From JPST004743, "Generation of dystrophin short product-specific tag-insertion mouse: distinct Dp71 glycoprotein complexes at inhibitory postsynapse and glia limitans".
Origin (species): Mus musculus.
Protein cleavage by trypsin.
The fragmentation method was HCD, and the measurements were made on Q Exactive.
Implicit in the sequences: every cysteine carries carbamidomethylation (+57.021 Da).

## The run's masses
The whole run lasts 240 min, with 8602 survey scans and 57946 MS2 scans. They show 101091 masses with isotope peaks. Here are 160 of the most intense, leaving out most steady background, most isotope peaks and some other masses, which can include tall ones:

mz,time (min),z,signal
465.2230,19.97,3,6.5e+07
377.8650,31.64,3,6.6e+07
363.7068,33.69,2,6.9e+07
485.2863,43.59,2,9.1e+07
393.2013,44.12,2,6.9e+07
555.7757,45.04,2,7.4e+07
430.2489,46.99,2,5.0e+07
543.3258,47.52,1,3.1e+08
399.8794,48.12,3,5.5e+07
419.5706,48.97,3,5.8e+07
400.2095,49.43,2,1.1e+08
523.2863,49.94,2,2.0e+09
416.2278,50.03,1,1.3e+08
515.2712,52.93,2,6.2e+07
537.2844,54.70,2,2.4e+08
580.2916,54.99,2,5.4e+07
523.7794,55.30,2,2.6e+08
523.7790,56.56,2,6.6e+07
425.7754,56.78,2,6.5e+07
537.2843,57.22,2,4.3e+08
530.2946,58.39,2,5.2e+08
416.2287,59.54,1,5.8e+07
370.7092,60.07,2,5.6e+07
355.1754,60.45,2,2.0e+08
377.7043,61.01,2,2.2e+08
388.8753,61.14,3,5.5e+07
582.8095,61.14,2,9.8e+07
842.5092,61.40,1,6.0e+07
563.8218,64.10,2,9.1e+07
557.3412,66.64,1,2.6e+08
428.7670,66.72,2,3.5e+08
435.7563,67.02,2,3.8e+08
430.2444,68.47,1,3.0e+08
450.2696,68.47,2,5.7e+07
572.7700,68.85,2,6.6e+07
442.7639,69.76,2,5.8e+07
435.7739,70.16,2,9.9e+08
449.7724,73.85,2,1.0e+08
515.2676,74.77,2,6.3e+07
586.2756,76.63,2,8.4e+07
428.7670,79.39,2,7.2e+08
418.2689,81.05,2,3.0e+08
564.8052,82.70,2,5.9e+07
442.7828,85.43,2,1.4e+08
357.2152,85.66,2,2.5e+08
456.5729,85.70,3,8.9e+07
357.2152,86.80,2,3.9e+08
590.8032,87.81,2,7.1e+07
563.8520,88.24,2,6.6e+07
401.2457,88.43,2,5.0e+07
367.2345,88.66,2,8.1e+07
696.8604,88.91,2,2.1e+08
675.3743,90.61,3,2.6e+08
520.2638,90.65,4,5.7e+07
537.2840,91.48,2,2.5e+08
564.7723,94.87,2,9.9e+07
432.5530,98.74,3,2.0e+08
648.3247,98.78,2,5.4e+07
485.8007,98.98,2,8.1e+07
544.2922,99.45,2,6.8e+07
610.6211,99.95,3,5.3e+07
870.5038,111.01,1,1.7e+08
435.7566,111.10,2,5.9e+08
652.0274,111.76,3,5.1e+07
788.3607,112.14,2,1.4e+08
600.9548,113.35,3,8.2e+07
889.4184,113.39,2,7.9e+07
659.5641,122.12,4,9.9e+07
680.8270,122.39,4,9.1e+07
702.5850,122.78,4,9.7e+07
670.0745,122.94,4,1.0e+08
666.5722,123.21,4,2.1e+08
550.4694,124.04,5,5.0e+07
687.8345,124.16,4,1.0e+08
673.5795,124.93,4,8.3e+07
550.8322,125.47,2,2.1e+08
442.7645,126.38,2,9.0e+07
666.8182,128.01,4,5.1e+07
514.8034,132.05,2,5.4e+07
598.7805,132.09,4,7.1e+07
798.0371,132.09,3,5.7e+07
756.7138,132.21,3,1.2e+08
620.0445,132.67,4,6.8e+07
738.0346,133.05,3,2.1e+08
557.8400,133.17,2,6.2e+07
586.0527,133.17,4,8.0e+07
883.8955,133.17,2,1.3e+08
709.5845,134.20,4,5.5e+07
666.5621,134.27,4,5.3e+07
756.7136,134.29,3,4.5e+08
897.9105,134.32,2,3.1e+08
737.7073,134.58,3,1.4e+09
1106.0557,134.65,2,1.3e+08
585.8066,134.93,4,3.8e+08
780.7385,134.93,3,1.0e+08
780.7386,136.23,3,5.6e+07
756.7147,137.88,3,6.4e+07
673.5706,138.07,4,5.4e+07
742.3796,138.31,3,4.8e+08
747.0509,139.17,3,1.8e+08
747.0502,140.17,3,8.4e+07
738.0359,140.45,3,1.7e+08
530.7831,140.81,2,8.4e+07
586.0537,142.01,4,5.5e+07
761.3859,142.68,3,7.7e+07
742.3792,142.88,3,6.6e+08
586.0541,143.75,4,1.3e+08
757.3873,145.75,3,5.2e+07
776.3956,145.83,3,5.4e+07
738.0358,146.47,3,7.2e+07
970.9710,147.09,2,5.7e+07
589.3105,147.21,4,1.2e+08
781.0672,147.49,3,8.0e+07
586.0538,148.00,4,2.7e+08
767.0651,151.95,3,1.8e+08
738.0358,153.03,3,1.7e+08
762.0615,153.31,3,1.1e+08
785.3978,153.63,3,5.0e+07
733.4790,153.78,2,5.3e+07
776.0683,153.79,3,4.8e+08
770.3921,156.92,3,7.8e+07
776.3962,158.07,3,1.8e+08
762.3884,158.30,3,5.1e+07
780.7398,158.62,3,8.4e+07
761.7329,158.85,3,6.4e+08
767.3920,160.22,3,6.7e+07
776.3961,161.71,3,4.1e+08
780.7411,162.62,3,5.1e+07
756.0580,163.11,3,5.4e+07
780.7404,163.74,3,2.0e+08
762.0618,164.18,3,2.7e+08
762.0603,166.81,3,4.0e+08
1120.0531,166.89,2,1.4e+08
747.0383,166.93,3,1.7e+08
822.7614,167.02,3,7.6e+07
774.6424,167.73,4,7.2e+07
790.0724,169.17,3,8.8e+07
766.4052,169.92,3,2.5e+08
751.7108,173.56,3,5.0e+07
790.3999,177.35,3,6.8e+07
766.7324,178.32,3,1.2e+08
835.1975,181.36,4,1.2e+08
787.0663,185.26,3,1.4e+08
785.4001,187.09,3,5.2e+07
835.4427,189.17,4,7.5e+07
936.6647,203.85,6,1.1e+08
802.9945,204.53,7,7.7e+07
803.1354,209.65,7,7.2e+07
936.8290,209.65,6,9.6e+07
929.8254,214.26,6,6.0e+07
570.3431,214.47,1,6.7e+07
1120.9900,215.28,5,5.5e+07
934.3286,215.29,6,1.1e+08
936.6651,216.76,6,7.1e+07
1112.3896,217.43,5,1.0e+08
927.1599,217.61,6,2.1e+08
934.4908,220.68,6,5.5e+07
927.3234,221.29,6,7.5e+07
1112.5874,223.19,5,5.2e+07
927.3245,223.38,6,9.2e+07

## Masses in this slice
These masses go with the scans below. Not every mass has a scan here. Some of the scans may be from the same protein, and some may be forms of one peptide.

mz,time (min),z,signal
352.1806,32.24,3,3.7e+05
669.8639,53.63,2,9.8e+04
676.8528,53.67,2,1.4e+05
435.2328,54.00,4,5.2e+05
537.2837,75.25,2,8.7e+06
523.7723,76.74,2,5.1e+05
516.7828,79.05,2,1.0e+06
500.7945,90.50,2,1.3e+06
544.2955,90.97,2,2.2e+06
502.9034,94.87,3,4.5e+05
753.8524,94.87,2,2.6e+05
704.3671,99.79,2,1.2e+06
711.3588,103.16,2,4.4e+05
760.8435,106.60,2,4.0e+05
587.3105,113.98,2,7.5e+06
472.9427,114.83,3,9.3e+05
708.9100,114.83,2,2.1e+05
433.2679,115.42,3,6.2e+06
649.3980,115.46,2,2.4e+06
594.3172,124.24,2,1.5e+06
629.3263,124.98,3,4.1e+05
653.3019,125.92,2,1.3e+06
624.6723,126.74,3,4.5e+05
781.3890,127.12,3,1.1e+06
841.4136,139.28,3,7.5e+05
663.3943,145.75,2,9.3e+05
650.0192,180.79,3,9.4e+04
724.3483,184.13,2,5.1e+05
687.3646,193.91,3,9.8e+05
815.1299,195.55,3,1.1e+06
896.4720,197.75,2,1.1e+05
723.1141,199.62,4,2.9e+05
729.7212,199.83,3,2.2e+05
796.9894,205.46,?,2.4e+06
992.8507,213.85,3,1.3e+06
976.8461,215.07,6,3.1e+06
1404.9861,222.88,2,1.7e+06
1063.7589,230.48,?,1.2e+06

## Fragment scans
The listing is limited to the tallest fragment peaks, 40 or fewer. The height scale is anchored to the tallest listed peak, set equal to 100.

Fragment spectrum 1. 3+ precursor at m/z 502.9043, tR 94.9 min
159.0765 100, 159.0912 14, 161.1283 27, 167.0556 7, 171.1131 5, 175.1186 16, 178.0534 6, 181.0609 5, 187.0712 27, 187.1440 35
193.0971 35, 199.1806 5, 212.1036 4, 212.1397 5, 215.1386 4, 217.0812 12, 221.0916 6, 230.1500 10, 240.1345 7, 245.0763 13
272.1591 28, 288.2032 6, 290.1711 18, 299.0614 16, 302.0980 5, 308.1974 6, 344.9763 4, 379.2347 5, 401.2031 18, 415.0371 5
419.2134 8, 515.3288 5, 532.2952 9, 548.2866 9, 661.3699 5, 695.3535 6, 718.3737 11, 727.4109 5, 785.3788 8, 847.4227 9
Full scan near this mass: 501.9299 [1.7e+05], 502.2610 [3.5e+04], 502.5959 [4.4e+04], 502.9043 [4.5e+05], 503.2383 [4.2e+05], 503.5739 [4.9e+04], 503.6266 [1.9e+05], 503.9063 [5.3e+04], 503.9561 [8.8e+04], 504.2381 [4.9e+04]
What it could be:
* DADETKEWIEE[+14.0157]K: 60%
* DADETKEWIEEK[+14.0157]: 30%
Positional isomers that this scan does not fully resolve.
From: Spectrin alpha chain, non-erythrocytic 1 (Sptan1, P16546)
Annotated peaks (best match):
- 159.08: a2
- 272.16: y2-18
- 187.07: b2
- 401.20: y3-18
- 290.17: y2
- 159.09: immonium W
- 245.08: DE internal
- 217.08: DE-28 internal
- 718.37: y5
- 230.15: TK internal
- 847.42: y6
- 532.30: y4
- 419.21: y3
- 302.10: b3
- 212.14: TK-18 internal

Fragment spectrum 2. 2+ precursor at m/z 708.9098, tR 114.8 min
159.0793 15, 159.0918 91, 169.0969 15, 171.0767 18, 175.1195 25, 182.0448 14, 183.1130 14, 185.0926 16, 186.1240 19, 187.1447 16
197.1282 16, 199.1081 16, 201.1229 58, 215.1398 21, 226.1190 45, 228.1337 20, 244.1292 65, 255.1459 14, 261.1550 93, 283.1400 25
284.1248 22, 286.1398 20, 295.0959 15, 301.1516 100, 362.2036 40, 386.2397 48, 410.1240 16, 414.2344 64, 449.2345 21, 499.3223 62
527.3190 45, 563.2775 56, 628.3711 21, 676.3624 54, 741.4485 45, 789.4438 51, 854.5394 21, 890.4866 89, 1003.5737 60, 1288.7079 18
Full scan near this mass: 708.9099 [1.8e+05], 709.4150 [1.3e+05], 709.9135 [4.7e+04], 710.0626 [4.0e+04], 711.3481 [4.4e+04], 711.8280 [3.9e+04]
What it could be:
* KGDILTLLNSTNK: 99%
From: Spectrin alpha chain, non-erythrocytic 1 (Sptan1, P16546)
Annotated peaks:
- 301.15: b3
- 261.16: y2
- 890.49: y8
- 244.13: y2-17
- 414.23: b4
- 499.32: a5
- 1003.57: y9
- 563.28: y5
- 676.36: y6
- 789.44: y7
- 386.24: a4
- 527.32: b5
- 741.45: b7
- 362.20: y3
- 283.14: b3-18
- 284.12: b3-17
- 854.54: b8
- 449.23: y4
- 628.37: b6
- 215.14: LT internal
- 228.13: LN internal
- 286.14: GDI internal
- 186.12: b2
- 1288.71: y12
- 187.14: LT-28 internal
- 197.13: LT-18 internal
- 169.10: b2-17

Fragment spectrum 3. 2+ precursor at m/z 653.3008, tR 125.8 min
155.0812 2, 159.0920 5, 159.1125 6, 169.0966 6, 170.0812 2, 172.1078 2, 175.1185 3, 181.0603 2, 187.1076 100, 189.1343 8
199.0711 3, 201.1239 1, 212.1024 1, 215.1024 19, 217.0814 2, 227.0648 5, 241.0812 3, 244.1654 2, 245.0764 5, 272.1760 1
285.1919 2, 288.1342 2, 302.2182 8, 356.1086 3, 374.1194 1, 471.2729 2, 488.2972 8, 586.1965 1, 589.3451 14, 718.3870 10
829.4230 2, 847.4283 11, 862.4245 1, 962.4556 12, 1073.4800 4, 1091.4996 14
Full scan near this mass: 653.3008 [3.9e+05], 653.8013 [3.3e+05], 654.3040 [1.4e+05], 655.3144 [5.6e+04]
What it could be:
* DVEDEETWIR[+14.0157]: 90%
From: Spectrin alpha chain, non-erythrocytic 1 (Sptan1, P16546)
Annotated peaks:
- 187.11: a2
- 215.10: b2
- 1091.50: y8
- 589.35: y4
- 962.46: y7
- 847.43: y6
- 718.39: y5
- 189.13: y1
- 488.30: y3
- 302.22: y2
- 227.06: ED-18 internal
- 245.08: ED internal
- 159.09: immonium W
- 1073.48: y8-18
- 356.11: EDE-18 internal
- 285.19: y2-17
- 217.08: ED-28 internal
- 829.42: y6-18
- 288.13: TW internal
- 172.11: y1-17
- 471.27: y3-17
- 374.12: EDE internal

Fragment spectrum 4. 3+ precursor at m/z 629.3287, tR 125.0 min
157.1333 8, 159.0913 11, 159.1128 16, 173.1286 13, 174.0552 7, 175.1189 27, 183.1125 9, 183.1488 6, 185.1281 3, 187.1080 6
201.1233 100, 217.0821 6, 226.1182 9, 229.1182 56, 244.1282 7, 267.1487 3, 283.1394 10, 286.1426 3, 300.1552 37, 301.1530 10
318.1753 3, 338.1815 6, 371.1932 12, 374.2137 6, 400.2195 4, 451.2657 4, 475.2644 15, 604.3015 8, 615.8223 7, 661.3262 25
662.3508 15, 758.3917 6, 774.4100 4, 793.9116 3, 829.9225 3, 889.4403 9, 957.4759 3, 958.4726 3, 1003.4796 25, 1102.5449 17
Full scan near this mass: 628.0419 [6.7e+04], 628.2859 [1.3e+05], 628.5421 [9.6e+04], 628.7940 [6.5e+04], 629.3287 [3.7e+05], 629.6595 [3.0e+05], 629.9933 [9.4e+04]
What it could be:
* DLAALGDKVNS[+27.9949]LGETAQR: 90%
From: Spectrin alpha chain, non-erythrocytic 1 (Sptan1, P16546)
Annotated peaks:
- 201.12: a2
- 229.12: b2
- 300.16: b3
- 175.12: y1
- 661.33: y6
- 1003.48: y9
- 1102.54: y10
- 475.26: y4
- 371.19: b4
- 301.15: GDK internal
- 889.44: y8
- 604.30: y5
- 157.13: LA-28 internal
- 244.13: DK internal
- 615.82: y11^2
- 758.39: y14^2
- 374.21: y3
- 400.22: GDKV internal
- 774.41: y7
- 793.91: y15^2
- 185.13: LA internal

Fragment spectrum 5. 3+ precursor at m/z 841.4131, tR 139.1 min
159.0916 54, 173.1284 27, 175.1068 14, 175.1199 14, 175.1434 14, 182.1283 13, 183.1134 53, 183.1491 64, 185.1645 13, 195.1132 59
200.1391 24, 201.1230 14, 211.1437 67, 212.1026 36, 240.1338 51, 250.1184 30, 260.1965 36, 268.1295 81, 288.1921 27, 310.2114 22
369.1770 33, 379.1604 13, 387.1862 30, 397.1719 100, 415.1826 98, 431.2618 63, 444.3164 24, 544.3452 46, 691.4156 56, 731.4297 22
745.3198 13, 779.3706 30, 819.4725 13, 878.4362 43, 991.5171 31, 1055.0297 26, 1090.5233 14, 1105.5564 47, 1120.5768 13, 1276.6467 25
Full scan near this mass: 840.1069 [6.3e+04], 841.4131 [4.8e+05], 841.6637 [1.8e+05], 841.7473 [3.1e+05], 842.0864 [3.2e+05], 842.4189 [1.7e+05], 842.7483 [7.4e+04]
What it could be: none found

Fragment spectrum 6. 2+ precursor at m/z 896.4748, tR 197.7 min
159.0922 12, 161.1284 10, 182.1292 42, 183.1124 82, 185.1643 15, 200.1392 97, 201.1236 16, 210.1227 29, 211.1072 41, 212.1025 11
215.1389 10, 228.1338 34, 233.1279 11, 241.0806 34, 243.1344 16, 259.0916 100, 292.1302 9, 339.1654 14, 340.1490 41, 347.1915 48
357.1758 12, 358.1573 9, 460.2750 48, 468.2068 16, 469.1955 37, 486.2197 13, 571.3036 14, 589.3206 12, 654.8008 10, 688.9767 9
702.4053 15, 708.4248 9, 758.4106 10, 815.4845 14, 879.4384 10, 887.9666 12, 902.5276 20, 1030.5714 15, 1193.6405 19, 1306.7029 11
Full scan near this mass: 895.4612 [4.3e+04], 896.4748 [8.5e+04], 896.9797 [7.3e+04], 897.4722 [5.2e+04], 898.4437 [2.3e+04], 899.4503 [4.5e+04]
What it could be:
* QVEELYQSLLELGE[+14.0157]K: 55%
* QVEELYQSLLELGEK[+14.0157]: 35%
Positional isomers that this scan does not fully resolve.
From: Spectrin alpha chain, non-erythrocytic 1 (Sptan1, P16546)
Annotated peaks (best match):
- 259.09: EE internal
- 200.14: a2
- 183.11: SL-18 internal
- 347.19: y3
- 460.28: y4
- 211.11: b2-17
- 340.15: b3-17
- 469.20: b4-17
- 241.08: EE-18 internal
- 228.13: b2
- 210.12: b2-18
- 902.53: y8
- 1193.64: y10
- 468.21: b4-18
- 243.13: EL internal
- 201.12: SL internal
- 702.41: y6
- 1030.57: y9
- 339.17: b3-18
- 815.48: y7
- 571.30: y5-18
- 486.22: b4
- 589.32: y5
- 887.97: p-17^2
- 357.18: b3
- 1306.70: y11
- 215.14: EL-28 internal
- 292.13: YQ internal
- 358.16: VEE internal

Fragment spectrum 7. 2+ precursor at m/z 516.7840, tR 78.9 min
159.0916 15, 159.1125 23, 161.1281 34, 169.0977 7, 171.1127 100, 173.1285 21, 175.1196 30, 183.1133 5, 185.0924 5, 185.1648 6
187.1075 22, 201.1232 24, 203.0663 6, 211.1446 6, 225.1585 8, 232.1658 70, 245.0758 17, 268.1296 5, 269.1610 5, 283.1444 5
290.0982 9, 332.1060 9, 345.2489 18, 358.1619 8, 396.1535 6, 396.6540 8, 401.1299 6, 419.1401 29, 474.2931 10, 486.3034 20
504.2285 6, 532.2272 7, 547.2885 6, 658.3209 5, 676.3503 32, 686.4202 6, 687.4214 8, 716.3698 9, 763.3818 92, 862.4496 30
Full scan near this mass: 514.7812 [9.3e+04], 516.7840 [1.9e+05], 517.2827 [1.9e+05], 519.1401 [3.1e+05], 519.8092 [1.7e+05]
What it could be: no peptide assigned

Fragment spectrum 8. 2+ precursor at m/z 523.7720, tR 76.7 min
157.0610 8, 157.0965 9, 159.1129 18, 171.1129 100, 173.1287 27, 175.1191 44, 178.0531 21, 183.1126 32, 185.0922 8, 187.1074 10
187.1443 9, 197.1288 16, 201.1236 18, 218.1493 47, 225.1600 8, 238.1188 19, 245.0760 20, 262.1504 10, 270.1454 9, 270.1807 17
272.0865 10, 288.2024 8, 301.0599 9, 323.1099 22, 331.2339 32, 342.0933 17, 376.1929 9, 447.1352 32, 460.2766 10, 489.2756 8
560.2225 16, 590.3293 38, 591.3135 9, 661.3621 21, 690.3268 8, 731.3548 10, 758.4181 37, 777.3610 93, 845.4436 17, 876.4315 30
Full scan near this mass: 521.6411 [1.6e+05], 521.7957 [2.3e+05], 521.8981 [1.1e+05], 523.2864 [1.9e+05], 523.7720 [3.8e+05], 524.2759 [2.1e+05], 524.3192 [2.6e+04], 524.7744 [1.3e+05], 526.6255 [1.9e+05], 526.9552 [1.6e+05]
What it could be:
* GLVSS[+27.9949]DELAK: 85%
* something unlisted: 15%
From: Spectrin alpha chain, non-erythrocytic 1 (Sptan1, P16546)
Annotated peaks:
- 171.11: b2
- 777.36: y7
- 218.15: y2
- 331.23: y3
- 447.14: SS[+27.9949]DE internal
- 876.43: y8
- 201.12: y2-17
- 270.18: b3
- 460.28: y4
- 690.33: y6

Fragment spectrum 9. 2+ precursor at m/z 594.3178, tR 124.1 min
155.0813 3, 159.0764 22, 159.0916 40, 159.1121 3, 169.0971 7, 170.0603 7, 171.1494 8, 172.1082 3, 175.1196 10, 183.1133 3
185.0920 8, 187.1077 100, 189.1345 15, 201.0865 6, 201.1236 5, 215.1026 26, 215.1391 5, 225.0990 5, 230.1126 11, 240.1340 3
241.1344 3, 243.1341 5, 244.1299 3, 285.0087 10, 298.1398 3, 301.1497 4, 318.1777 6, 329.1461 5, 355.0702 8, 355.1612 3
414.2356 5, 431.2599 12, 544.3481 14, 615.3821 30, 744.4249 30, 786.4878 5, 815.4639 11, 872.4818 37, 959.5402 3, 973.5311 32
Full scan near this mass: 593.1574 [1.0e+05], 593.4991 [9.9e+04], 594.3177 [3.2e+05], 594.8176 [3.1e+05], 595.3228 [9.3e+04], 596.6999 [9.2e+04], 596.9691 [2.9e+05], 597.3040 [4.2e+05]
What it could be:
* DVTGAEALLER[+14.0157]: 80%
* DVTGAEALLE[+14.0157]R: 10%
Positional isomers that this scan does not fully resolve.
From: Spectrin alpha chain, non-erythrocytic 1 (Sptan1, P16546)
Annotated peaks (best match):
- 187.11: a2
- 872.48: y8
- 973.53: y9
- 744.42: y6
- 615.38: y5
- 215.10: b2
- 159.08: TG internal
- 189.13: y1
- 544.35: y4
- 431.26: y3
- 230.11: TGA internal
- 815.46: y7
- 318.18: y2
- 201.09: AE internal
- 201.12: VT internal
- 329.15: GAEA internal
- 243.13: LE internal
- 215.14: LE-28 internal
- 414.24: y3-17
- 301.15: y2-17
- 172.11: y1-17
- 355.16: b4-18
- 183.11: VT-18 internal
- 298.14: b3-18

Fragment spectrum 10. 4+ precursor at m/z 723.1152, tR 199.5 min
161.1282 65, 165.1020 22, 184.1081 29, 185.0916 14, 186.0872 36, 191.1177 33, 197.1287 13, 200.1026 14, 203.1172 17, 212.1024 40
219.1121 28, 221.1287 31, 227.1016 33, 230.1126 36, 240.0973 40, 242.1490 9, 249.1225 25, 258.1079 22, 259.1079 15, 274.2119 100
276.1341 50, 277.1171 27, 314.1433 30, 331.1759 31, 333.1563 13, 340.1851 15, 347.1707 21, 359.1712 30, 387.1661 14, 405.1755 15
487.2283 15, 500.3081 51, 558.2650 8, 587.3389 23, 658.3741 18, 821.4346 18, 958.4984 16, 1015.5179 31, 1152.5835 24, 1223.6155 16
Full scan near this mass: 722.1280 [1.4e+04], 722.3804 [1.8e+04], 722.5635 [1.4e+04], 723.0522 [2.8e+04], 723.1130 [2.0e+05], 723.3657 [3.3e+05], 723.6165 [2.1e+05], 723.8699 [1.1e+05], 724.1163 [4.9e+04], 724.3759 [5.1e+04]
What it could be: not identified

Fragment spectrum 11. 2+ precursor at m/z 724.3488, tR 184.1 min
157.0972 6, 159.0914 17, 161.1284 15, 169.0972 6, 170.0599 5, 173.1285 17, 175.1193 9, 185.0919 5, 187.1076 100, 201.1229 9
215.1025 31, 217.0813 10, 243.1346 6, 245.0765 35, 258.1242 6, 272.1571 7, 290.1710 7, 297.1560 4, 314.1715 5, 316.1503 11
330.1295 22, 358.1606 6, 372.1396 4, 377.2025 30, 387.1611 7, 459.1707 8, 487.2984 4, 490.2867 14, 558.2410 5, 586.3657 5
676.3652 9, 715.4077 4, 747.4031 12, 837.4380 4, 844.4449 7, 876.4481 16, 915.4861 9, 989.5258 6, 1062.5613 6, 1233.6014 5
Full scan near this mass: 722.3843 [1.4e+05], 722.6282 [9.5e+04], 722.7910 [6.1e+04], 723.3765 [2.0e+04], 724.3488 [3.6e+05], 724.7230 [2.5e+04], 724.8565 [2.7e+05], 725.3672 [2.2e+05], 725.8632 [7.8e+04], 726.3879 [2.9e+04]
What it could be:
* DVDEIEAWISEK[+14.0157]: 65%
* DVDEIEAWISE[+14.0157]K: 25%
Positional isomers that this scan does not fully resolve.
From: Spectrin alpha chain, non-erythrocytic 1 (Sptan1, P16546)
Annotated peaks (best match):
- 187.11: a2
- 245.08: DE internal
- 215.10: b2
- 377.20: y3
- 330.13: b3
- 159.09: immonium W
- 173.13: IS-28 internal
- 876.45: y7
- 161.13: y1
- 490.29: y4
- 747.40: y6
- 217.08: SE internal
- 676.37: y5
- 201.12: IS internal
- 459.17: b4
- 272.16: y2-18
- 290.17: y2
- 358.16: DEI internal
- 243.13: EI internal
- 258.12: AW internal
- 989.53: y8
- 1233.60: y10
- 314.17: IEA internal

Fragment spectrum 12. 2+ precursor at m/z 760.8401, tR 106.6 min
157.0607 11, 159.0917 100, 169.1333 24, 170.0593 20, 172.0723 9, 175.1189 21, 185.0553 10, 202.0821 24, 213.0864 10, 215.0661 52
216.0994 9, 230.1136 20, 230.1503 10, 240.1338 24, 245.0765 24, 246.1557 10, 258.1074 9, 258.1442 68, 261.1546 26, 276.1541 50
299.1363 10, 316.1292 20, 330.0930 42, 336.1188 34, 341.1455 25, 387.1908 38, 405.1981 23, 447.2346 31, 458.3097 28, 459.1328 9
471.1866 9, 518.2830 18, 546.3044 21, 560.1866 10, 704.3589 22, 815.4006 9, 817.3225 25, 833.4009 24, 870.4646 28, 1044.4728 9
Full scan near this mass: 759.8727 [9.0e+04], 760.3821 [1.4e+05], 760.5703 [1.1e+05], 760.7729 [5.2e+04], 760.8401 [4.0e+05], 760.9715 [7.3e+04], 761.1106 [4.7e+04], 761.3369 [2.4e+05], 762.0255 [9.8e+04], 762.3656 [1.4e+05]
What it could be:
* [+27.9949]-DADETKEWIEEK: 90%
From: Spectrin alpha chain, non-erythrocytic 1 (Sptan1, P16546)
Annotated peaks:
- 159.09: immonium W
- 258.14: y2-18
- 215.07: b2
- 276.15: y2
- 330.09: b3
- 387.19: y3-18
- 817.32: b7
- 833.40: y6
- 245.08: DE internal
- 405.20: y3
- 704.36: y5
- 316.13: EW internal
- 518.28: y4
- 560.19: b5
- 230.15: TK internal
- 815.40: y6-18
- 459.13: b4

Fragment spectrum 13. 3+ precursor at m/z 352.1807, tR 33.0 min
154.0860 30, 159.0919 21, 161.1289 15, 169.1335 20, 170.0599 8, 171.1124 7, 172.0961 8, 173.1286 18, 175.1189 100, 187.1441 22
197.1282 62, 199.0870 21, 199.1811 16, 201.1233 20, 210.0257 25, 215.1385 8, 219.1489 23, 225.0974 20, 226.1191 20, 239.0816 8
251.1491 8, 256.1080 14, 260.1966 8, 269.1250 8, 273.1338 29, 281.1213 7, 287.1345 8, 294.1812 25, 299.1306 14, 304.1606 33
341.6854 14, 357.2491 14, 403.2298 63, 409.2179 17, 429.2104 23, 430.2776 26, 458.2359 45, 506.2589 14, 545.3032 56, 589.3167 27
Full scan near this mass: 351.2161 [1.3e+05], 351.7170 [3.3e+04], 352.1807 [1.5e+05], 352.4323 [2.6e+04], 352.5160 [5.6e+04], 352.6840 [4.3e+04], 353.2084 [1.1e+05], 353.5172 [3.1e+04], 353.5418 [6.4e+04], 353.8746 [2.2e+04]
What it could be:
* LGDSHD[+14.0157]LQR: 20%
* LGDSHDLQR[+14.0157]: 5%
* something unlisted: 75%
Positional isomers that this scan does not fully resolve.
From: Spectrin alpha chain, non-erythrocytic 1 (Sptan1, P16546), if the peptide is right
Annotated peaks (best match):
- 175.12: y1
- 545.30: y4
- 341.69: y5^2
- 171.11: b2

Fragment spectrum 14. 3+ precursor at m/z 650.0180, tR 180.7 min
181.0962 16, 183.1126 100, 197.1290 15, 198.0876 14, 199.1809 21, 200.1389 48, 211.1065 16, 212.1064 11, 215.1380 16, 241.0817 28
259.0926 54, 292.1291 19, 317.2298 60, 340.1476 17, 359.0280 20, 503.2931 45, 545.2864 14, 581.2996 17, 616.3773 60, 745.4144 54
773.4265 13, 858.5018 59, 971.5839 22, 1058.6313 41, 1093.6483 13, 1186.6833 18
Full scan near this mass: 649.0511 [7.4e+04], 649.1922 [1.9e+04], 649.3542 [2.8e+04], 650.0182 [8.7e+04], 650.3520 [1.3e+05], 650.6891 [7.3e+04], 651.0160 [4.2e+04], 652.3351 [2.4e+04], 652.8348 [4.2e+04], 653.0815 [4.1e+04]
What it could be:
* QVEELYQSLLELGEK[+14.0157]R: 40%
* QVEELYQSLLELGEKR[+14.0157]: 35%
* QVEELYQSLLELGE[+14.0157]KR: 15%
Positional isomers that this scan does not fully resolve.
From: Spectrin alpha chain, non-erythrocytic 1 (Sptan1, P16546)
Annotated peaks (best match):
- 616.38: y5
- 317.23: y2
- 858.50: y7
- 259.09: EE internal
- 745.41: y6
- 200.14: a2
- 503.29: y4
- 1058.63: y9
- 241.08: EE-18 internal
- 971.58: y8
- 292.13: YQ internal
- 1186.68: y10
- 340.15: b3-17
- 581.30: b5-18
- 211.11: b2-17

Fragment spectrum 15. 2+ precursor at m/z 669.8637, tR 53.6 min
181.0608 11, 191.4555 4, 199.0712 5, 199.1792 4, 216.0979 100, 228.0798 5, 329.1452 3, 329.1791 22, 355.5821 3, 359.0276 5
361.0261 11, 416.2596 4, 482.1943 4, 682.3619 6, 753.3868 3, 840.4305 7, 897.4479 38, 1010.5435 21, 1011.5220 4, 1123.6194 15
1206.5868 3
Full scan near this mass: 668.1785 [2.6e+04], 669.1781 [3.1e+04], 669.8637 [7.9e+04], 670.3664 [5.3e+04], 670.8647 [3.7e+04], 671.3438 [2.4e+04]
What it could be:
* SQLLGSAHEVQR[+14.0157]: 80%
* SQLLGSAHE[+14.0157]VQR: 5%
* something unlisted: 15%
Positional isomers that this scan does not fully resolve.
From: Spectrin alpha chain, non-erythrocytic 1 (Sptan1, P16546)
Annotated peaks (best match):
- 216.10: b2
- 897.45: y8
- 329.18: b3
- 1010.54: y9
- 1123.62: y10
- 840.43: y7
- 682.36: y5
- 199.07: b2-17
- 416.26: y3
- 753.39: y6

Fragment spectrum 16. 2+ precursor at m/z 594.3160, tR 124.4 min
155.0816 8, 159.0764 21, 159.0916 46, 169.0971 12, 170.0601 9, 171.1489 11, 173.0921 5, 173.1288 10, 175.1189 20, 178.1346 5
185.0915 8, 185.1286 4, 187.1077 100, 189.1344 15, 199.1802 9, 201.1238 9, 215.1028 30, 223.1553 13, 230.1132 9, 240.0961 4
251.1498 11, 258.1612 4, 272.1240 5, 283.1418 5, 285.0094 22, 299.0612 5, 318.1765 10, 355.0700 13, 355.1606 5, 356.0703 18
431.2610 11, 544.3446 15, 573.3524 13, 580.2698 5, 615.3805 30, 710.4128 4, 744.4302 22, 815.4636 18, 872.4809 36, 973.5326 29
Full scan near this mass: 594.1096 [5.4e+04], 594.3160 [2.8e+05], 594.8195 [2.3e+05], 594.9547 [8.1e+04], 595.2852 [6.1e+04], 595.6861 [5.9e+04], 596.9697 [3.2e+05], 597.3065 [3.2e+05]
What it could be:
* DVTGAEALLE[+14.0157]R: 60%
* DVTGAEALLER[+14.0157]: 30%
Positional isomers that this scan does not fully resolve.
From: Spectrin alpha chain, non-erythrocytic 1 (Sptan1, P16546)
Annotated peaks (best match):
- 187.11: a2
- 872.48: y8
- 215.10: b2
- 615.38: y5
- 973.53: y9
- 744.43: y6
- 159.08: TG internal
- 175.12: y1
- 815.46: y7
- 544.34: y4
- 431.26: y3
- 318.18: y2
- 173.13: VT-28 internal
- 230.11: TGA internal
- 201.12: VT internal
- 355.16: b4-18
- 272.12: AEA internal
- 185.13: AL internal

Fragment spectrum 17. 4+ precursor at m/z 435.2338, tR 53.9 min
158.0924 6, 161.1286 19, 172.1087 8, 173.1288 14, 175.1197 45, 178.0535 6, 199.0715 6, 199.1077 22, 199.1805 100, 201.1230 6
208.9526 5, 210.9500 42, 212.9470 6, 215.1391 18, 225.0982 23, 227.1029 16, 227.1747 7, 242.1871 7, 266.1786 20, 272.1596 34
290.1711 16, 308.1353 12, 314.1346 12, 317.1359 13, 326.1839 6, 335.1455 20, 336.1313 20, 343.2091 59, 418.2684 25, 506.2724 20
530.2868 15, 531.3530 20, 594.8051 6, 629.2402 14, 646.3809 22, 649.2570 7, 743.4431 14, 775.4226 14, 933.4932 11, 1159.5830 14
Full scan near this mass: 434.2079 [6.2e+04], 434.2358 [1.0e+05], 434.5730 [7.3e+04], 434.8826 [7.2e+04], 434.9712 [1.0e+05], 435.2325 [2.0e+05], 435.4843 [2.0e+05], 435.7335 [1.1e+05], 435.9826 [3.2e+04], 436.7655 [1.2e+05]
What it could be:
* LIQSHPESAEDLKE[+14.0157]K: 70%
* LIQSHPESAEDLKEK[+14.0157]: 15%
Positional isomers that this scan does not fully resolve.
From: Spectrin alpha chain, non-erythrocytic 1 (Sptan1, P16546)
Annotated peaks (best match):
- 199.18: a2
- 272.16: y2-18
- 418.27: y3
- 646.38: y5
- 266.18: y4^2
- 531.35: y4
- 290.17: y2
- 775.42: y6
- 629.24: PESAED internal
- 1159.58: y10
- 314.13: PES internal
- 933.49: y8
- 227.17: b2
- 201.12: y3-17^2

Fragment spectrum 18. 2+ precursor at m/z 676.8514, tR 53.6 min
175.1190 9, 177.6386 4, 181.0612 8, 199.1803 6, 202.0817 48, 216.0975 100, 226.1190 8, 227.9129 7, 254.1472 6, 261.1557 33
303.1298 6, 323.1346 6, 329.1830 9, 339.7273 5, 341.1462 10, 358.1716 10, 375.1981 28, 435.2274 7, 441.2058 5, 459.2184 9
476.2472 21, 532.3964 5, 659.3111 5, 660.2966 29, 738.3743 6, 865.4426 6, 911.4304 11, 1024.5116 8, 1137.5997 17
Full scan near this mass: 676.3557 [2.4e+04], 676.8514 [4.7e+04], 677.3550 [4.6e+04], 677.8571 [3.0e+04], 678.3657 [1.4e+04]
What it could be:
* SQLLGS[+27.9949]AHEVQR: 35%
* something unlisted: 65%
From: Spectrin alpha chain, non-erythrocytic 1 (Sptan1, P16546), if the peptide is right
Annotated peaks:
- 216.10: b2
- 1137.60: y10
- 911.43: y8
- 175.12: y1
- 329.18: b3
- 1024.51: y9

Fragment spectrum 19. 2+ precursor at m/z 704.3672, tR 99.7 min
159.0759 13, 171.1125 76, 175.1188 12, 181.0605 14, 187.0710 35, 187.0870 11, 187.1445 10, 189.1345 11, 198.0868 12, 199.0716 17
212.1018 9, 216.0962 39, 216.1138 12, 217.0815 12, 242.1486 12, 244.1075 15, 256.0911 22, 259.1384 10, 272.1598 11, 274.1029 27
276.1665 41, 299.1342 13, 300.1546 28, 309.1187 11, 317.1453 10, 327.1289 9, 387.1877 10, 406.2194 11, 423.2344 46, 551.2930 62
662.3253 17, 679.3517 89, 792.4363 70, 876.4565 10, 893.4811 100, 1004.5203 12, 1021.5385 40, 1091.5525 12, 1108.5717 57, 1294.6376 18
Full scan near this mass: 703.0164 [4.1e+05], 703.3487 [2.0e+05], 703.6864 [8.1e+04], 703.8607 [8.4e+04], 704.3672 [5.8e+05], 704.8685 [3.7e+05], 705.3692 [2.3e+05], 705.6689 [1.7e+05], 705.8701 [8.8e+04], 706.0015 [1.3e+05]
What it could be:
* LGESQTLQQFSR[+14.0157]: 85%
* something unlisted: 15%
From: Spectrin alpha chain, non-erythrocytic 1 (Sptan1, P16546)
Annotated peaks:
- 893.48: y7
- 679.35: y5
- 171.11: b2
- 792.44: y6
- 551.29: y4
- 1108.57: y9
- 423.23: y3
- 276.17: y2
- 1021.54: y8
- 216.10: SQ internal
- 187.07: GE internal
- 300.15: b3
- 274.10: GES internal
- 256.09: GES-18 internal
- 1294.64: y11
- 199.07: ES-18 internal
- 662.33: y5-17
- 299.13: SQT-18 internal
- 159.08: GE-28 internal
- 242.15: LQ internal
- 217.08: ES internal
- 1004.52: y8-17
- 198.09: SQ-18 internal
- 1091.55: y9-17
- 189.13: y1
- 272.16: a3
- 387.19: b4
- 876.46: y7-17
- 317.15: SQT internal
- 259.14: y2-17

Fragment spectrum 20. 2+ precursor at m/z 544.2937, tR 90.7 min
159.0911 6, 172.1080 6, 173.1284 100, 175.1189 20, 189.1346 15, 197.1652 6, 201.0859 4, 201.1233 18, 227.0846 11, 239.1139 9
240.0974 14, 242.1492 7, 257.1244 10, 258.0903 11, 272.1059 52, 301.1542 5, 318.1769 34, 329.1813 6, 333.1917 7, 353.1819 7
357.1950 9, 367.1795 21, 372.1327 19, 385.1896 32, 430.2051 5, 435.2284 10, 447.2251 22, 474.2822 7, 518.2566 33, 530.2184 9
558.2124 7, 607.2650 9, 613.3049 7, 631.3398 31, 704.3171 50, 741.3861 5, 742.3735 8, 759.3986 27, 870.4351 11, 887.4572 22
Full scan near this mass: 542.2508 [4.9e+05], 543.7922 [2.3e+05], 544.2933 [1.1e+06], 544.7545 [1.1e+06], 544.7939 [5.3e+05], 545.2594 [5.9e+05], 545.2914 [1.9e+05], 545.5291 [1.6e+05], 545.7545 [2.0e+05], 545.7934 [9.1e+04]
What it could be:
* SLQQLAEER[+14.0157]: 45%
* SLQQLAEE[+14.0157]R: 40%
Positional isomers that this scan does not fully resolve.
From: Spectrin alpha chain, non-erythrocytic 1 (Sptan1, P16546)
Annotated peaks (best match):
- 173.13: a2
- 318.18: y2
- 518.26: y4
- 631.34: y5
- 759.40: y6
- 887.46: y7
- 201.12: b2
- 189.13: y1
- 870.44: y7-17
- 435.23: y7-18^2
- 257.12: QQ internal
- 742.37: y6-17
- 242.15: LQ internal
- 329.18: b3
- 172.11: y1-17
- 741.39: y6-18
- 301.15: y2-17
- 201.09: AE internal

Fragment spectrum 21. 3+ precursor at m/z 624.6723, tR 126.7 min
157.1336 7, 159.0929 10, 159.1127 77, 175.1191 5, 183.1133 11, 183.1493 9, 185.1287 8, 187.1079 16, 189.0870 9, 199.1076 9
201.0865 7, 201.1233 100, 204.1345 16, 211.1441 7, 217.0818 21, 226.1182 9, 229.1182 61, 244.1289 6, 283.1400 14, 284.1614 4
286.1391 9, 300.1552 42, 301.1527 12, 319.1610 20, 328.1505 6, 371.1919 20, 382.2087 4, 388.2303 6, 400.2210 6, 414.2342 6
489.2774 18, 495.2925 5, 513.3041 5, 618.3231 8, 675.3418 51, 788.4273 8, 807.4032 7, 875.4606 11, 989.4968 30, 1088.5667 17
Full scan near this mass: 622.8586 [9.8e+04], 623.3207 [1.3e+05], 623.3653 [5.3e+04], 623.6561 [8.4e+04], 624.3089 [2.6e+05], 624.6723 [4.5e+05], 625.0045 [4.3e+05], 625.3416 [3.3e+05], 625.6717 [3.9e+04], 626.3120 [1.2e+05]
Against scan 4, this peptide measures about 13.97 Da lighter. The peaks in common include that scan's b2, b3 and b4. Moved by the same mass: that scan's y8 to 875.46, y9 to 989.50, y10 to 1088.57.
What it could be:
* DLAALGDKVNSLGETAQR[+14.0157]: 55%
* something unlisted: 45%
From: Spectrin alpha chain, non-erythrocytic 1 (Sptan1, P16546), if the peptide is right
Annotated peaks:
- 201.12: a2
- 229.12: b2
- 675.34: y6
- 300.16: b3
- 989.50: y9
- 371.19: b4
- 489.28: y4
- 1088.57: y10
- 301.15: y5-17^2
- 875.46: y8
- 286.14: LGD internal
- 618.32: y5
- 788.43: y7
- 185.13: LA internal
- 157.13: LA-28 internal
- 388.23: y3
- 414.23: LGDK internal
- 244.13: DK internal
- 400.22: GDKV internal

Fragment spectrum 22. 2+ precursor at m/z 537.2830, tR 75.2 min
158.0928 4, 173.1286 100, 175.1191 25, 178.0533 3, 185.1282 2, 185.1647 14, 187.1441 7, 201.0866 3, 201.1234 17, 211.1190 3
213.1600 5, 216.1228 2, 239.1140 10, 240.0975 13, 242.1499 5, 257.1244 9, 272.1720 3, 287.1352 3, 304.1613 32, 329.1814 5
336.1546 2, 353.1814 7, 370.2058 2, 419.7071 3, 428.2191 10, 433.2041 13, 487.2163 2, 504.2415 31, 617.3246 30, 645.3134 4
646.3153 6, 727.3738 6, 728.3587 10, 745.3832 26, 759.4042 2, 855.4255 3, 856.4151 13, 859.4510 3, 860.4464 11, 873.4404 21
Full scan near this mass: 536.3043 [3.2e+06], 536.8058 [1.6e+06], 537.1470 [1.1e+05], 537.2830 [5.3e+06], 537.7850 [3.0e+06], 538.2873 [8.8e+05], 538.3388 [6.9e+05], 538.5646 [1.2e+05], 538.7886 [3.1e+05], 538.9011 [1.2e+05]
What it could be:
* SLQQLAEER: 99%
From: Spectrin alpha chain, non-erythrocytic 1 (Sptan1, P16546)
Annotated peaks:
- 173.13: a2
- 304.16: y2
- 504.24: y4
- 617.32: y5
- 745.38: y6
- 175.12: y1
- 873.44: y7
- 201.12: b2
- 856.42: y7-17
- 433.20: y3
- 728.36: y6-17
- 428.22: y7-18^2
- 257.12: QQ internal
- 727.37: y6-18
- 329.18: b3
- 242.15: LQ internal
- 158.09: y1-17
- 201.09: AE internal
- 855.43: y7-18
- 287.14: y2-17
- 487.22: y4-17
- 185.13: LA internal
- 370.21: LQQ internal

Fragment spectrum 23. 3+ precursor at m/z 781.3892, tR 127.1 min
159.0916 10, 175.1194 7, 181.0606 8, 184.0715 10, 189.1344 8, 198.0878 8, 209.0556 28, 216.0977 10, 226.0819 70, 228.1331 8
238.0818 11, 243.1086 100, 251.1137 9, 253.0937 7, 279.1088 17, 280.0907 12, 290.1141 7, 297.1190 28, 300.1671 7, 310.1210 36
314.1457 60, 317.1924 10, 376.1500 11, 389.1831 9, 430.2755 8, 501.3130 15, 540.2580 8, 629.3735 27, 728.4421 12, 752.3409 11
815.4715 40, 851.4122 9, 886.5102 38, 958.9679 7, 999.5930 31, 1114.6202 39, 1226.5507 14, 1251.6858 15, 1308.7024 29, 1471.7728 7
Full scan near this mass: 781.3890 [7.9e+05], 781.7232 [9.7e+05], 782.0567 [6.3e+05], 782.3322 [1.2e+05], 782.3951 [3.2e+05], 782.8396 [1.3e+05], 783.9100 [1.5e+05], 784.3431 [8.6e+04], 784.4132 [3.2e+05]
What it could be:
* NQALNTDNYGHDLASVQALQR[+14.0157]: 90%
From: Spectrin alpha chain, non-erythrocytic 1 (Sptan1, P16546)
Annotated peaks:
- 243.11: b2
- 226.08: b2-17
- 314.15: b3
- 815.47: y7
- 1114.62: y10
- 886.51: y8
- 999.59: y9
- 1308.70: y12
- 297.12: b3-17
- 629.37: y5
- 1251.69: y11
- 501.31: y4
- 728.44: y6
- 317.19: y2
- 216.10: NT internal
- 198.09: NT-18 internal
- 228.13: LN internal
- 430.28: y3
- 189.13: y1
- 253.09: HD internal
- 300.17: y2-17
- 1471.77: y13

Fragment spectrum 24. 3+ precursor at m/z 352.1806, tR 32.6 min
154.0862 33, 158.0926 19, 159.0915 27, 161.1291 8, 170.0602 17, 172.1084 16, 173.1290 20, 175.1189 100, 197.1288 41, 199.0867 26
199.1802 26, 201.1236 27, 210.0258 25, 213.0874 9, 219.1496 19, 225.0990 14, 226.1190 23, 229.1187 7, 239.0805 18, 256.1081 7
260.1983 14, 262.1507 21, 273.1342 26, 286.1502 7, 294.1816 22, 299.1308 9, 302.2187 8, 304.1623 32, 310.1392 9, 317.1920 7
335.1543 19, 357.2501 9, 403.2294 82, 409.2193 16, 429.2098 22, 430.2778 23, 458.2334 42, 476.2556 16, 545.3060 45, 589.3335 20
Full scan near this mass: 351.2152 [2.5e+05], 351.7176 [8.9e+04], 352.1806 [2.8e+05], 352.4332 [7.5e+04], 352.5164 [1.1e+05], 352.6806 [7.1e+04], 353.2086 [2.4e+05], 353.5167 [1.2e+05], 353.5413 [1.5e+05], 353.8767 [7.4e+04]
What it could be: none found

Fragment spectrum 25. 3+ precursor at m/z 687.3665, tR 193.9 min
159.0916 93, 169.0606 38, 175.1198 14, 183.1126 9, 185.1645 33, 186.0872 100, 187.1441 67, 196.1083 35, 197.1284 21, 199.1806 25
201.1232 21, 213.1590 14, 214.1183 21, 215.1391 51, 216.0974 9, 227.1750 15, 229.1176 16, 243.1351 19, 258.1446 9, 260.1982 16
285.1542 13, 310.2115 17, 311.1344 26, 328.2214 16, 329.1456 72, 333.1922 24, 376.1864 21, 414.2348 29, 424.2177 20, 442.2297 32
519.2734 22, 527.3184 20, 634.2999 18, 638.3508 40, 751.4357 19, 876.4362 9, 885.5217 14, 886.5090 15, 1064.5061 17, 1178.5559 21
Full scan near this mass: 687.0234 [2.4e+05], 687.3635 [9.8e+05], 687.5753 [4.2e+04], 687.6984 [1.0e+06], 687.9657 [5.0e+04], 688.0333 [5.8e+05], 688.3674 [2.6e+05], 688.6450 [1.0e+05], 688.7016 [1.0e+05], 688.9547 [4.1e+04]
What it could be:
* [+27.9949]-KGDILTLLNSTNKDWWK: 85%
* something unlisted: 15%
From: Spectrin alpha chain, non-erythrocytic 1 (Sptan1, P16546)
Annotated peaks:
- 159.09: immonium W
- 329.15: b3
- 187.14: LT-28 internal
- 215.14: LT internal
- 638.35: b6-18
- 196.11: b2-18
- 442.23: b4
- 414.23: a4
- 311.13: b3-18
- 199.18: IL-28 internal
- 333.19: y2
- 519.27: y3
- 197.13: LT-18 internal
- 214.12: b2
- 1178.56: y9
- 201.12: DI-28 internal
- 424.22: b4-18
- 751.44: b7-18
- 634.30: y4
- 310.21: ILT-18 internal
- 1064.51: y8
- 229.12: DI internal
- 328.22: ILT internal
- 227.18: IL internal
- 876.44: y6
- 216.10: TN internal

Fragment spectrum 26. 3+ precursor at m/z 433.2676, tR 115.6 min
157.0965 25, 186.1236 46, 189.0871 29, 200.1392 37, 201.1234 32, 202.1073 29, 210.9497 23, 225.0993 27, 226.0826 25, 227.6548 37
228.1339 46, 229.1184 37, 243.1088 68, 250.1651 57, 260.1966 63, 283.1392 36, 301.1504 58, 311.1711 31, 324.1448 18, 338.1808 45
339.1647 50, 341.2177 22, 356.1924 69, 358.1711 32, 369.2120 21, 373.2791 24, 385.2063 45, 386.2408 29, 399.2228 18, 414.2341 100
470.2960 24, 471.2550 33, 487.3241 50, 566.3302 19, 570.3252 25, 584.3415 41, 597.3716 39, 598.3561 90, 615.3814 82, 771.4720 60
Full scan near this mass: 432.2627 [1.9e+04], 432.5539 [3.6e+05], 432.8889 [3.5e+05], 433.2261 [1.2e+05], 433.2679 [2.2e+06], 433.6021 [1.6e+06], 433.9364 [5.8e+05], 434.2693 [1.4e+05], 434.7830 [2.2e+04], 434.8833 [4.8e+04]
What it could be:
* GKDLIGVQNLLK: 99%
From: Spectrin alpha chain, non-erythrocytic 1 (Sptan1, P16546)
Annotated peaks:
- 414.23: b4
- 598.36: y5-17
- 615.38: y5
- 356.19: QNL internal
- 243.11: QN internal
- 260.20: y2
- 771.47: y7
- 301.15: b3
- 487.32: y4
- 186.12: b2
- 228.13: VQ internal
- 584.34: b6
- 229.12: DL internal
- 200.14: VQ-28 internal
- 283.14: b3-18
- 201.12: DL-28 internal
- 386.24: y7^2
- 157.10: GV internal
- 373.28: y3
- 470.30: y4-17
- 341.22: NLL internal
- 566.33: b6-18
- 399.22: DLIG internal

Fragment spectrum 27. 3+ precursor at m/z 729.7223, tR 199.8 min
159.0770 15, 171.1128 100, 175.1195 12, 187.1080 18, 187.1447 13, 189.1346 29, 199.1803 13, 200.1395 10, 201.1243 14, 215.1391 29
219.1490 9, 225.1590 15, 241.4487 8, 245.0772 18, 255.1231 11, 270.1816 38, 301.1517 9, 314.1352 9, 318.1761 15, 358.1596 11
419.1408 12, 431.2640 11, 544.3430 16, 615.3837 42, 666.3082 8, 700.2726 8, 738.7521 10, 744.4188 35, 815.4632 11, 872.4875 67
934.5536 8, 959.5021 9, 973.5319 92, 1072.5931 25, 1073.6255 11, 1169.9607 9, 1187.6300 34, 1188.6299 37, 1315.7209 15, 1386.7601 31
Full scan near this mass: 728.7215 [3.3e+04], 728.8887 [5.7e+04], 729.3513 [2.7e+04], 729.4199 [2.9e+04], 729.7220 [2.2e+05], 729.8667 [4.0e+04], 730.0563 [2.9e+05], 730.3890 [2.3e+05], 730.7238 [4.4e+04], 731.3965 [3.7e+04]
What it could be:
* GLVSSDELAKDVTGAEALLE[+14.0157]R: 60%
* GLVSSDELAKDVTGAEALLER[+14.0157]: 30%
Positional isomers that this scan does not fully resolve.
From: Spectrin alpha chain, non-erythrocytic 1 (Sptan1, P16546)
Annotated peaks (best match):
- 171.11: b2
- 973.53: y9
- 872.49: y8
- 615.38: y5
- 270.18: b3
- 1188.63: y11+i
- 744.42: y6
- 1187.63: y11
- 1386.76: y13
- 1072.59: y10
- 187.11: VS internal
- 245.08: DE internal
- 544.34: y4
- 318.18: y2
- 1315.72: y12
- 159.08: TG internal
- 201.12: VT internal
- 175.12: y1
- 419.14: SSDE internal
- 431.26: y3
- 815.46: y7
- 358.16: DEL internal
- 200.14: AK internal
- 959.50: y18^2
- 301.15: y2-17

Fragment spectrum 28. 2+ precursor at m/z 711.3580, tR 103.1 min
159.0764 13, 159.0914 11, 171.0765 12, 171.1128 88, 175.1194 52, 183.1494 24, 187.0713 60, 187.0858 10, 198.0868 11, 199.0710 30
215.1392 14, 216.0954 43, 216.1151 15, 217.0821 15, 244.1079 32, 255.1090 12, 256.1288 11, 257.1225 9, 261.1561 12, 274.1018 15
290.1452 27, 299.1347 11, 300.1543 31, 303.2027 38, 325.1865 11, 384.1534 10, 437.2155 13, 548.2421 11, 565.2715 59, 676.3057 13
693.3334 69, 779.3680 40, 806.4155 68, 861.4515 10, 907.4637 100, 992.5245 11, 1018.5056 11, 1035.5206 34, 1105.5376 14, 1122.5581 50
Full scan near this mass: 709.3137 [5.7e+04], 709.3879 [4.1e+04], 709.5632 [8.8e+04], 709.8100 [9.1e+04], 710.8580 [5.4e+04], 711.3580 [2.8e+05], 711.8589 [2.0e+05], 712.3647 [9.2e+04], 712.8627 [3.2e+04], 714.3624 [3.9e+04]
Relative to scan 19, this peptide measures about 13.98 Da heavier. Recurring here: scan 19's b2 and b3. Moved by the same mass: scan 19's y2 to 290.15, y3 to 437.22, y4 to 565.27, y5 to 693.33, y6 to 806.42.
What it could be:
* LGESQTLQQFS[+27.9949]R: 90%
From: Spectrin alpha chain, non-erythrocytic 1 (Sptan1, P16546)
Annotated peaks:
- 907.46: y7
- 171.11: b2
- 693.33: y5
- 806.42: y6
- 187.07: GE internal
- 565.27: y4
- 175.12: y1
- 1122.56: y9
- 1035.52: y8
- 300.15: b3
- 199.07: ES-18 internal
- 290.15: y2
- 217.08: ES internal
- 274.10: GES internal
- 215.14: TL internal
- 1105.54: y9-17
- 159.08: GE-28 internal
- 676.31: y5-17
- 437.22: y3
- 1018.51: y8-17
- 548.24: y4-17
- 257.12: QQ internal

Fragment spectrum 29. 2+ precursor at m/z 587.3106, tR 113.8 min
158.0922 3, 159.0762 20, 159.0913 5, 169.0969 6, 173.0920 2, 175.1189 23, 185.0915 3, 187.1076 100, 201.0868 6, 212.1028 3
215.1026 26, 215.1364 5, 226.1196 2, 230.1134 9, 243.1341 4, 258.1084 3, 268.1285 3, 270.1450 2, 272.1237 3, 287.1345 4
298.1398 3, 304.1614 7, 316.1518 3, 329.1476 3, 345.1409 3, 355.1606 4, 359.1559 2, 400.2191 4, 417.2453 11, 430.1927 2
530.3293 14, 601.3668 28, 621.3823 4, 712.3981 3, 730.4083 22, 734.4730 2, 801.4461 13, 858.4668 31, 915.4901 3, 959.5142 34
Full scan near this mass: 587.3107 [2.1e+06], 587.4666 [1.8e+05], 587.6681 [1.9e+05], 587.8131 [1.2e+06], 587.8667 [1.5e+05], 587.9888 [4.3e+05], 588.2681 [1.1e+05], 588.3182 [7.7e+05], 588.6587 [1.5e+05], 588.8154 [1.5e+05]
What it could be:
* DVTGAEALLER: 99%
From: Spectrin alpha chain, non-erythrocytic 1 (Sptan1, P16546)
Annotated peaks:
- 187.11: a2
- 959.51: y9
- 858.47: y8
- 601.37: y5
- 215.10: b2
- 175.12: y1
- 730.41: y6
- 159.08: TG internal
- 530.33: y4
- 801.45: y7
- 417.25: y3
- 230.11: TGA internal
- 304.16: y2
- 201.09: AE internal
- 243.13: LE internal
- 355.16: b4-18
- 400.22: y3-17
- 287.13: y2-17
- 316.15: b3
- 272.12: AEA internal
- 298.14: b3-18
- 158.09: y1-17
- 712.40: y6-18
- 212.10: TGA-18 internal
- 258.11: GAE internal
- 329.15: GAEA internal
- 173.09: AE-28 internal
- 359.16: TGAE internal

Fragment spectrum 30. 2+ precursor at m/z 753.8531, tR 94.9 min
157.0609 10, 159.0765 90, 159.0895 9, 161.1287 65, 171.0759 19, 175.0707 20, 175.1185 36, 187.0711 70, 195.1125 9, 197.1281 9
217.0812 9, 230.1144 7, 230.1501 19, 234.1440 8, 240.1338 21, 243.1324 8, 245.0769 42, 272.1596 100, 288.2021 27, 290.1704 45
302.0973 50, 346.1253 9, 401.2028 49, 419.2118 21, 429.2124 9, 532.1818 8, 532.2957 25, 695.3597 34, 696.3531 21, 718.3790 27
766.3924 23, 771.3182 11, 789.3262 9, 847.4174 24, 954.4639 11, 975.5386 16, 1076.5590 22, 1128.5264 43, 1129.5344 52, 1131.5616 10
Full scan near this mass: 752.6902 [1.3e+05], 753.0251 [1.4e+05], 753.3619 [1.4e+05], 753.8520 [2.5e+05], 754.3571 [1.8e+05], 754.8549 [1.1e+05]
What it could be:
* DADETKEWIEEK[+14.0157]: 60%
* DADETKEWIEE[+14.0157]K: 30%
Positional isomers that this scan does not fully resolve.
From: Spectrin alpha chain, non-erythrocytic 1 (Sptan1, P16546)
Annotated peaks (best match):
- 272.16: y2-18
- 159.08: a2
- 187.07: b2
- 161.13: y1
- 302.10: b3
- 401.20: y3-18
- 290.17: y2
- 245.08: DE internal
- 718.38: y5
- 532.30: y4
- 847.42: y6
- 1076.56: y8
- 419.21: y3
- 230.15: TK internal
- 771.32: b7-18
- 789.33: b7
- 429.21: EWI internal
- 159.09: immonium W
- 217.08: DE-28 internal
- 346.13: DET internal
- 532.18: b5
- 243.13: IE internal

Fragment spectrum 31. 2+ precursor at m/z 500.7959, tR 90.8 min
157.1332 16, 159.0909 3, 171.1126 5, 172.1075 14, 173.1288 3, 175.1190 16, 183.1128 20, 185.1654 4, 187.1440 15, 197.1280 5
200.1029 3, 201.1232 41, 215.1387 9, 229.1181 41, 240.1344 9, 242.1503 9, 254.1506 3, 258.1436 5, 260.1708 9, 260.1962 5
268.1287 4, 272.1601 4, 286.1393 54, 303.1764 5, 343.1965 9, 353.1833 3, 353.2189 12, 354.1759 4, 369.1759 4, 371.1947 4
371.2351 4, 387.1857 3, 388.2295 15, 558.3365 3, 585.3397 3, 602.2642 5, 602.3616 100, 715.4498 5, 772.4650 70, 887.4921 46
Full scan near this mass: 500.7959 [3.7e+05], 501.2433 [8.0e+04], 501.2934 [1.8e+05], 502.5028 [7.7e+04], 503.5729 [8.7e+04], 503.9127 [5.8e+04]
What it could be:
* IDGITIQAR[+14.0157]: 75%
* something unlisted: 25%
From: Spectrin alpha chain, non-erythrocytic 1 (Sptan1, P16546), if the peptide is right
Annotated peaks:
- 602.36: y5
- 772.47: y7
- 286.14: b3
- 887.49: y8
- 201.12: a2
- 229.12: b2
- 388.23: y3
- 187.14: IT-28 internal
- 172.11: y1-17
- 260.17: y2
- 215.14: IT internal
- 242.15: IQ internal
- 343.20: TIQ internal
- 258.14: a3
- 197.13: IT-18 internal
- 715.45: y6
- 171.11: GI internal
- 268.13: b3-18
- 272.16: GIT internal
- 585.34: y5-17
- 254.15: GIT-18 internal
- 200.10: QA internal
- 387.19: DGIT internal

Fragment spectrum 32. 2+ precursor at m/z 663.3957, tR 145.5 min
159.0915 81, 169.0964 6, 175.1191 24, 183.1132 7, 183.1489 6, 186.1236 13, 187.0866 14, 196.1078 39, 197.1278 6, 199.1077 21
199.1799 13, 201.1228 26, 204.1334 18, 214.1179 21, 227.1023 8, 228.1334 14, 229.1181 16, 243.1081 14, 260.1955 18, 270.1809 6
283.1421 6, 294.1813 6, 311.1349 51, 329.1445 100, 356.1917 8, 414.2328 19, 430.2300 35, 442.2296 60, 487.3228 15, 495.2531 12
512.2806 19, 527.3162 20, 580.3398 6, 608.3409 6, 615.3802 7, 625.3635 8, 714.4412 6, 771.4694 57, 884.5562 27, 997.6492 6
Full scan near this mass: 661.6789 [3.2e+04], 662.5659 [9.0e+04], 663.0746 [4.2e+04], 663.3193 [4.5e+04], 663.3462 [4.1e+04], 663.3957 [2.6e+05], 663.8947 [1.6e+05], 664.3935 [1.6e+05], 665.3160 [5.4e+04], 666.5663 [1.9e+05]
Relative to scan 26, the neutral mass is about 28.00 Da heavier. Recurring here: that scan's y2, y4, y5 and y7. Shifted by that mass: that scan's b2 to 214.12, b3 to 329.14, b4 to 442.23.
What it could be:
* [+27.9949]-GKDLIGVQNLLK: 80%
* something unlisted: 20%
From: Spectrin alpha chain, non-erythrocytic 1 (Sptan1, P16546), if the peptide is right
Annotated peaks:
- 329.14: b3
- 442.23: b4
- 771.47: y7
- 311.13: b3-18
- 196.11: b2-18
- 884.56: y8
- 201.12: DL-28 internal
- 214.12: b2
- 414.23: a4
- 260.20: y2
- 229.12: DL internal
- 487.32: y4
- 243.11: QN internal
- 228.13: VQ internal
- 186.12: a2
- 356.19: QNL internal
- 615.38: y5
- 270.18: IGV internal
- 714.44: y6

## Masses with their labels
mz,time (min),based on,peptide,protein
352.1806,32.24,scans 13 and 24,LGDSHD[+14.0157]LQR (only a guess),"Sptan1, if the peptide is right"
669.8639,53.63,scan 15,SQLLGSAHEVQR[+14.0157] (site uncertain),Sptan1
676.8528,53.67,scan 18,SQLLGS[+27.9949]AHEVQR (only a guess),"Sptan1, if the peptide is right"
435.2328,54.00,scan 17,LIQSHPESAEDLKE[+14.0157]K (site uncertain),Sptan1
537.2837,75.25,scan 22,SLQQLAEER,Sptan1
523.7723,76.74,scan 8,GLVSS[+27.9949]DELAK,Sptan1
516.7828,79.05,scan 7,unlabelled,-
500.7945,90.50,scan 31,IDGITIQAR[+14.0157] (uncertain),"Sptan1, if the peptide is right"
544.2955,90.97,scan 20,SLQQLAEER[+14.0157] (site uncertain),Sptan1
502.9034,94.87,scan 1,DADETKEWIEE[+14.0157]K (site uncertain),Sptan1
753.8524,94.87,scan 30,DADETKEWIEEK[+14.0157] (site uncertain),Sptan1
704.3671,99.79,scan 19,LGESQTLQQFSR[+14.0157],Sptan1
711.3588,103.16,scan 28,LGESQTLQQFS[+27.9949]R,Sptan1
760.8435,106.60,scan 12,[+27.9949]-DADETKEWIEEK,Sptan1
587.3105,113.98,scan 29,DVTGAEALLER,Sptan1
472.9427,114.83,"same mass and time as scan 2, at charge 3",KGDILTLLNSTNK,Sptan1
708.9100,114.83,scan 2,KGDILTLLNSTNK,Sptan1
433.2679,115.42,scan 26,GKDLIGVQNLLK,Sptan1
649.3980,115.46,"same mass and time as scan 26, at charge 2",GKDLIGVQNLLK,Sptan1
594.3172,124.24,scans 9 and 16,DVTGAEALLER[+14.0157] (site uncertain),Sptan1
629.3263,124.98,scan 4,DLAALGDKVNS[+27.9949]LGETAQR,Sptan1
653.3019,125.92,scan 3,DVEDEETWIR[+14.0157],Sptan1
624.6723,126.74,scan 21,DLAALGDKVNSLGETAQR[+14.0157] (uncertain),"Sptan1, if the peptide is right"
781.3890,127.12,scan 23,NQALNTDNYGHDLASVQALQR[+14.0157],Sptan1
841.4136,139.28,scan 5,unlabelled,-
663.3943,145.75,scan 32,[+27.9949]-GKDLIGVQNLLK (uncertain),"Sptan1, if the peptide is right"
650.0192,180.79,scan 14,QVEELYQSLLELGEK[+14.0157]R (site uncertain),Sptan1
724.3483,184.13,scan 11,DVDEIEAWISEK[+14.0157] (site uncertain),Sptan1
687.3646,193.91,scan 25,[+27.9949]-KGDILTLLNSTNKDWWK,Sptan1
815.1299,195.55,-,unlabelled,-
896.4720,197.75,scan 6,QVEELYQSLLELGE[+14.0157]K (site uncertain),Sptan1
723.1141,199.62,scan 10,unlabelled,-
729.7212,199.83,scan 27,GLVSSDELAKDVTGAEALLE[+14.0157]R (site uncertain),Sptan1
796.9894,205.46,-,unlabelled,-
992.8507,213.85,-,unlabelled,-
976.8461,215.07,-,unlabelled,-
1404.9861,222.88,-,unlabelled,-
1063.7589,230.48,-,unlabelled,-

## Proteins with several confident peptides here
- Scans 1, 2, 3, 4, 6, 8, 9, 11, 12, 14, 15, 16, 17, 19, 20, 22, 23, 25, 26, 27, 28, 29 and 30: 17 peptides of Spectrin alpha chain, non-erythrocytic 1 (Sptan1, P16546). These scans cover residues 792-801, 813-824, 990-1006, 1068-1083, 1217-1237, 1241-1273, 1281-1313, 1360-1380 and 1547-1570 of its 2472 residues. Scans 13, 18, 21, 31 and 32 may belong here too.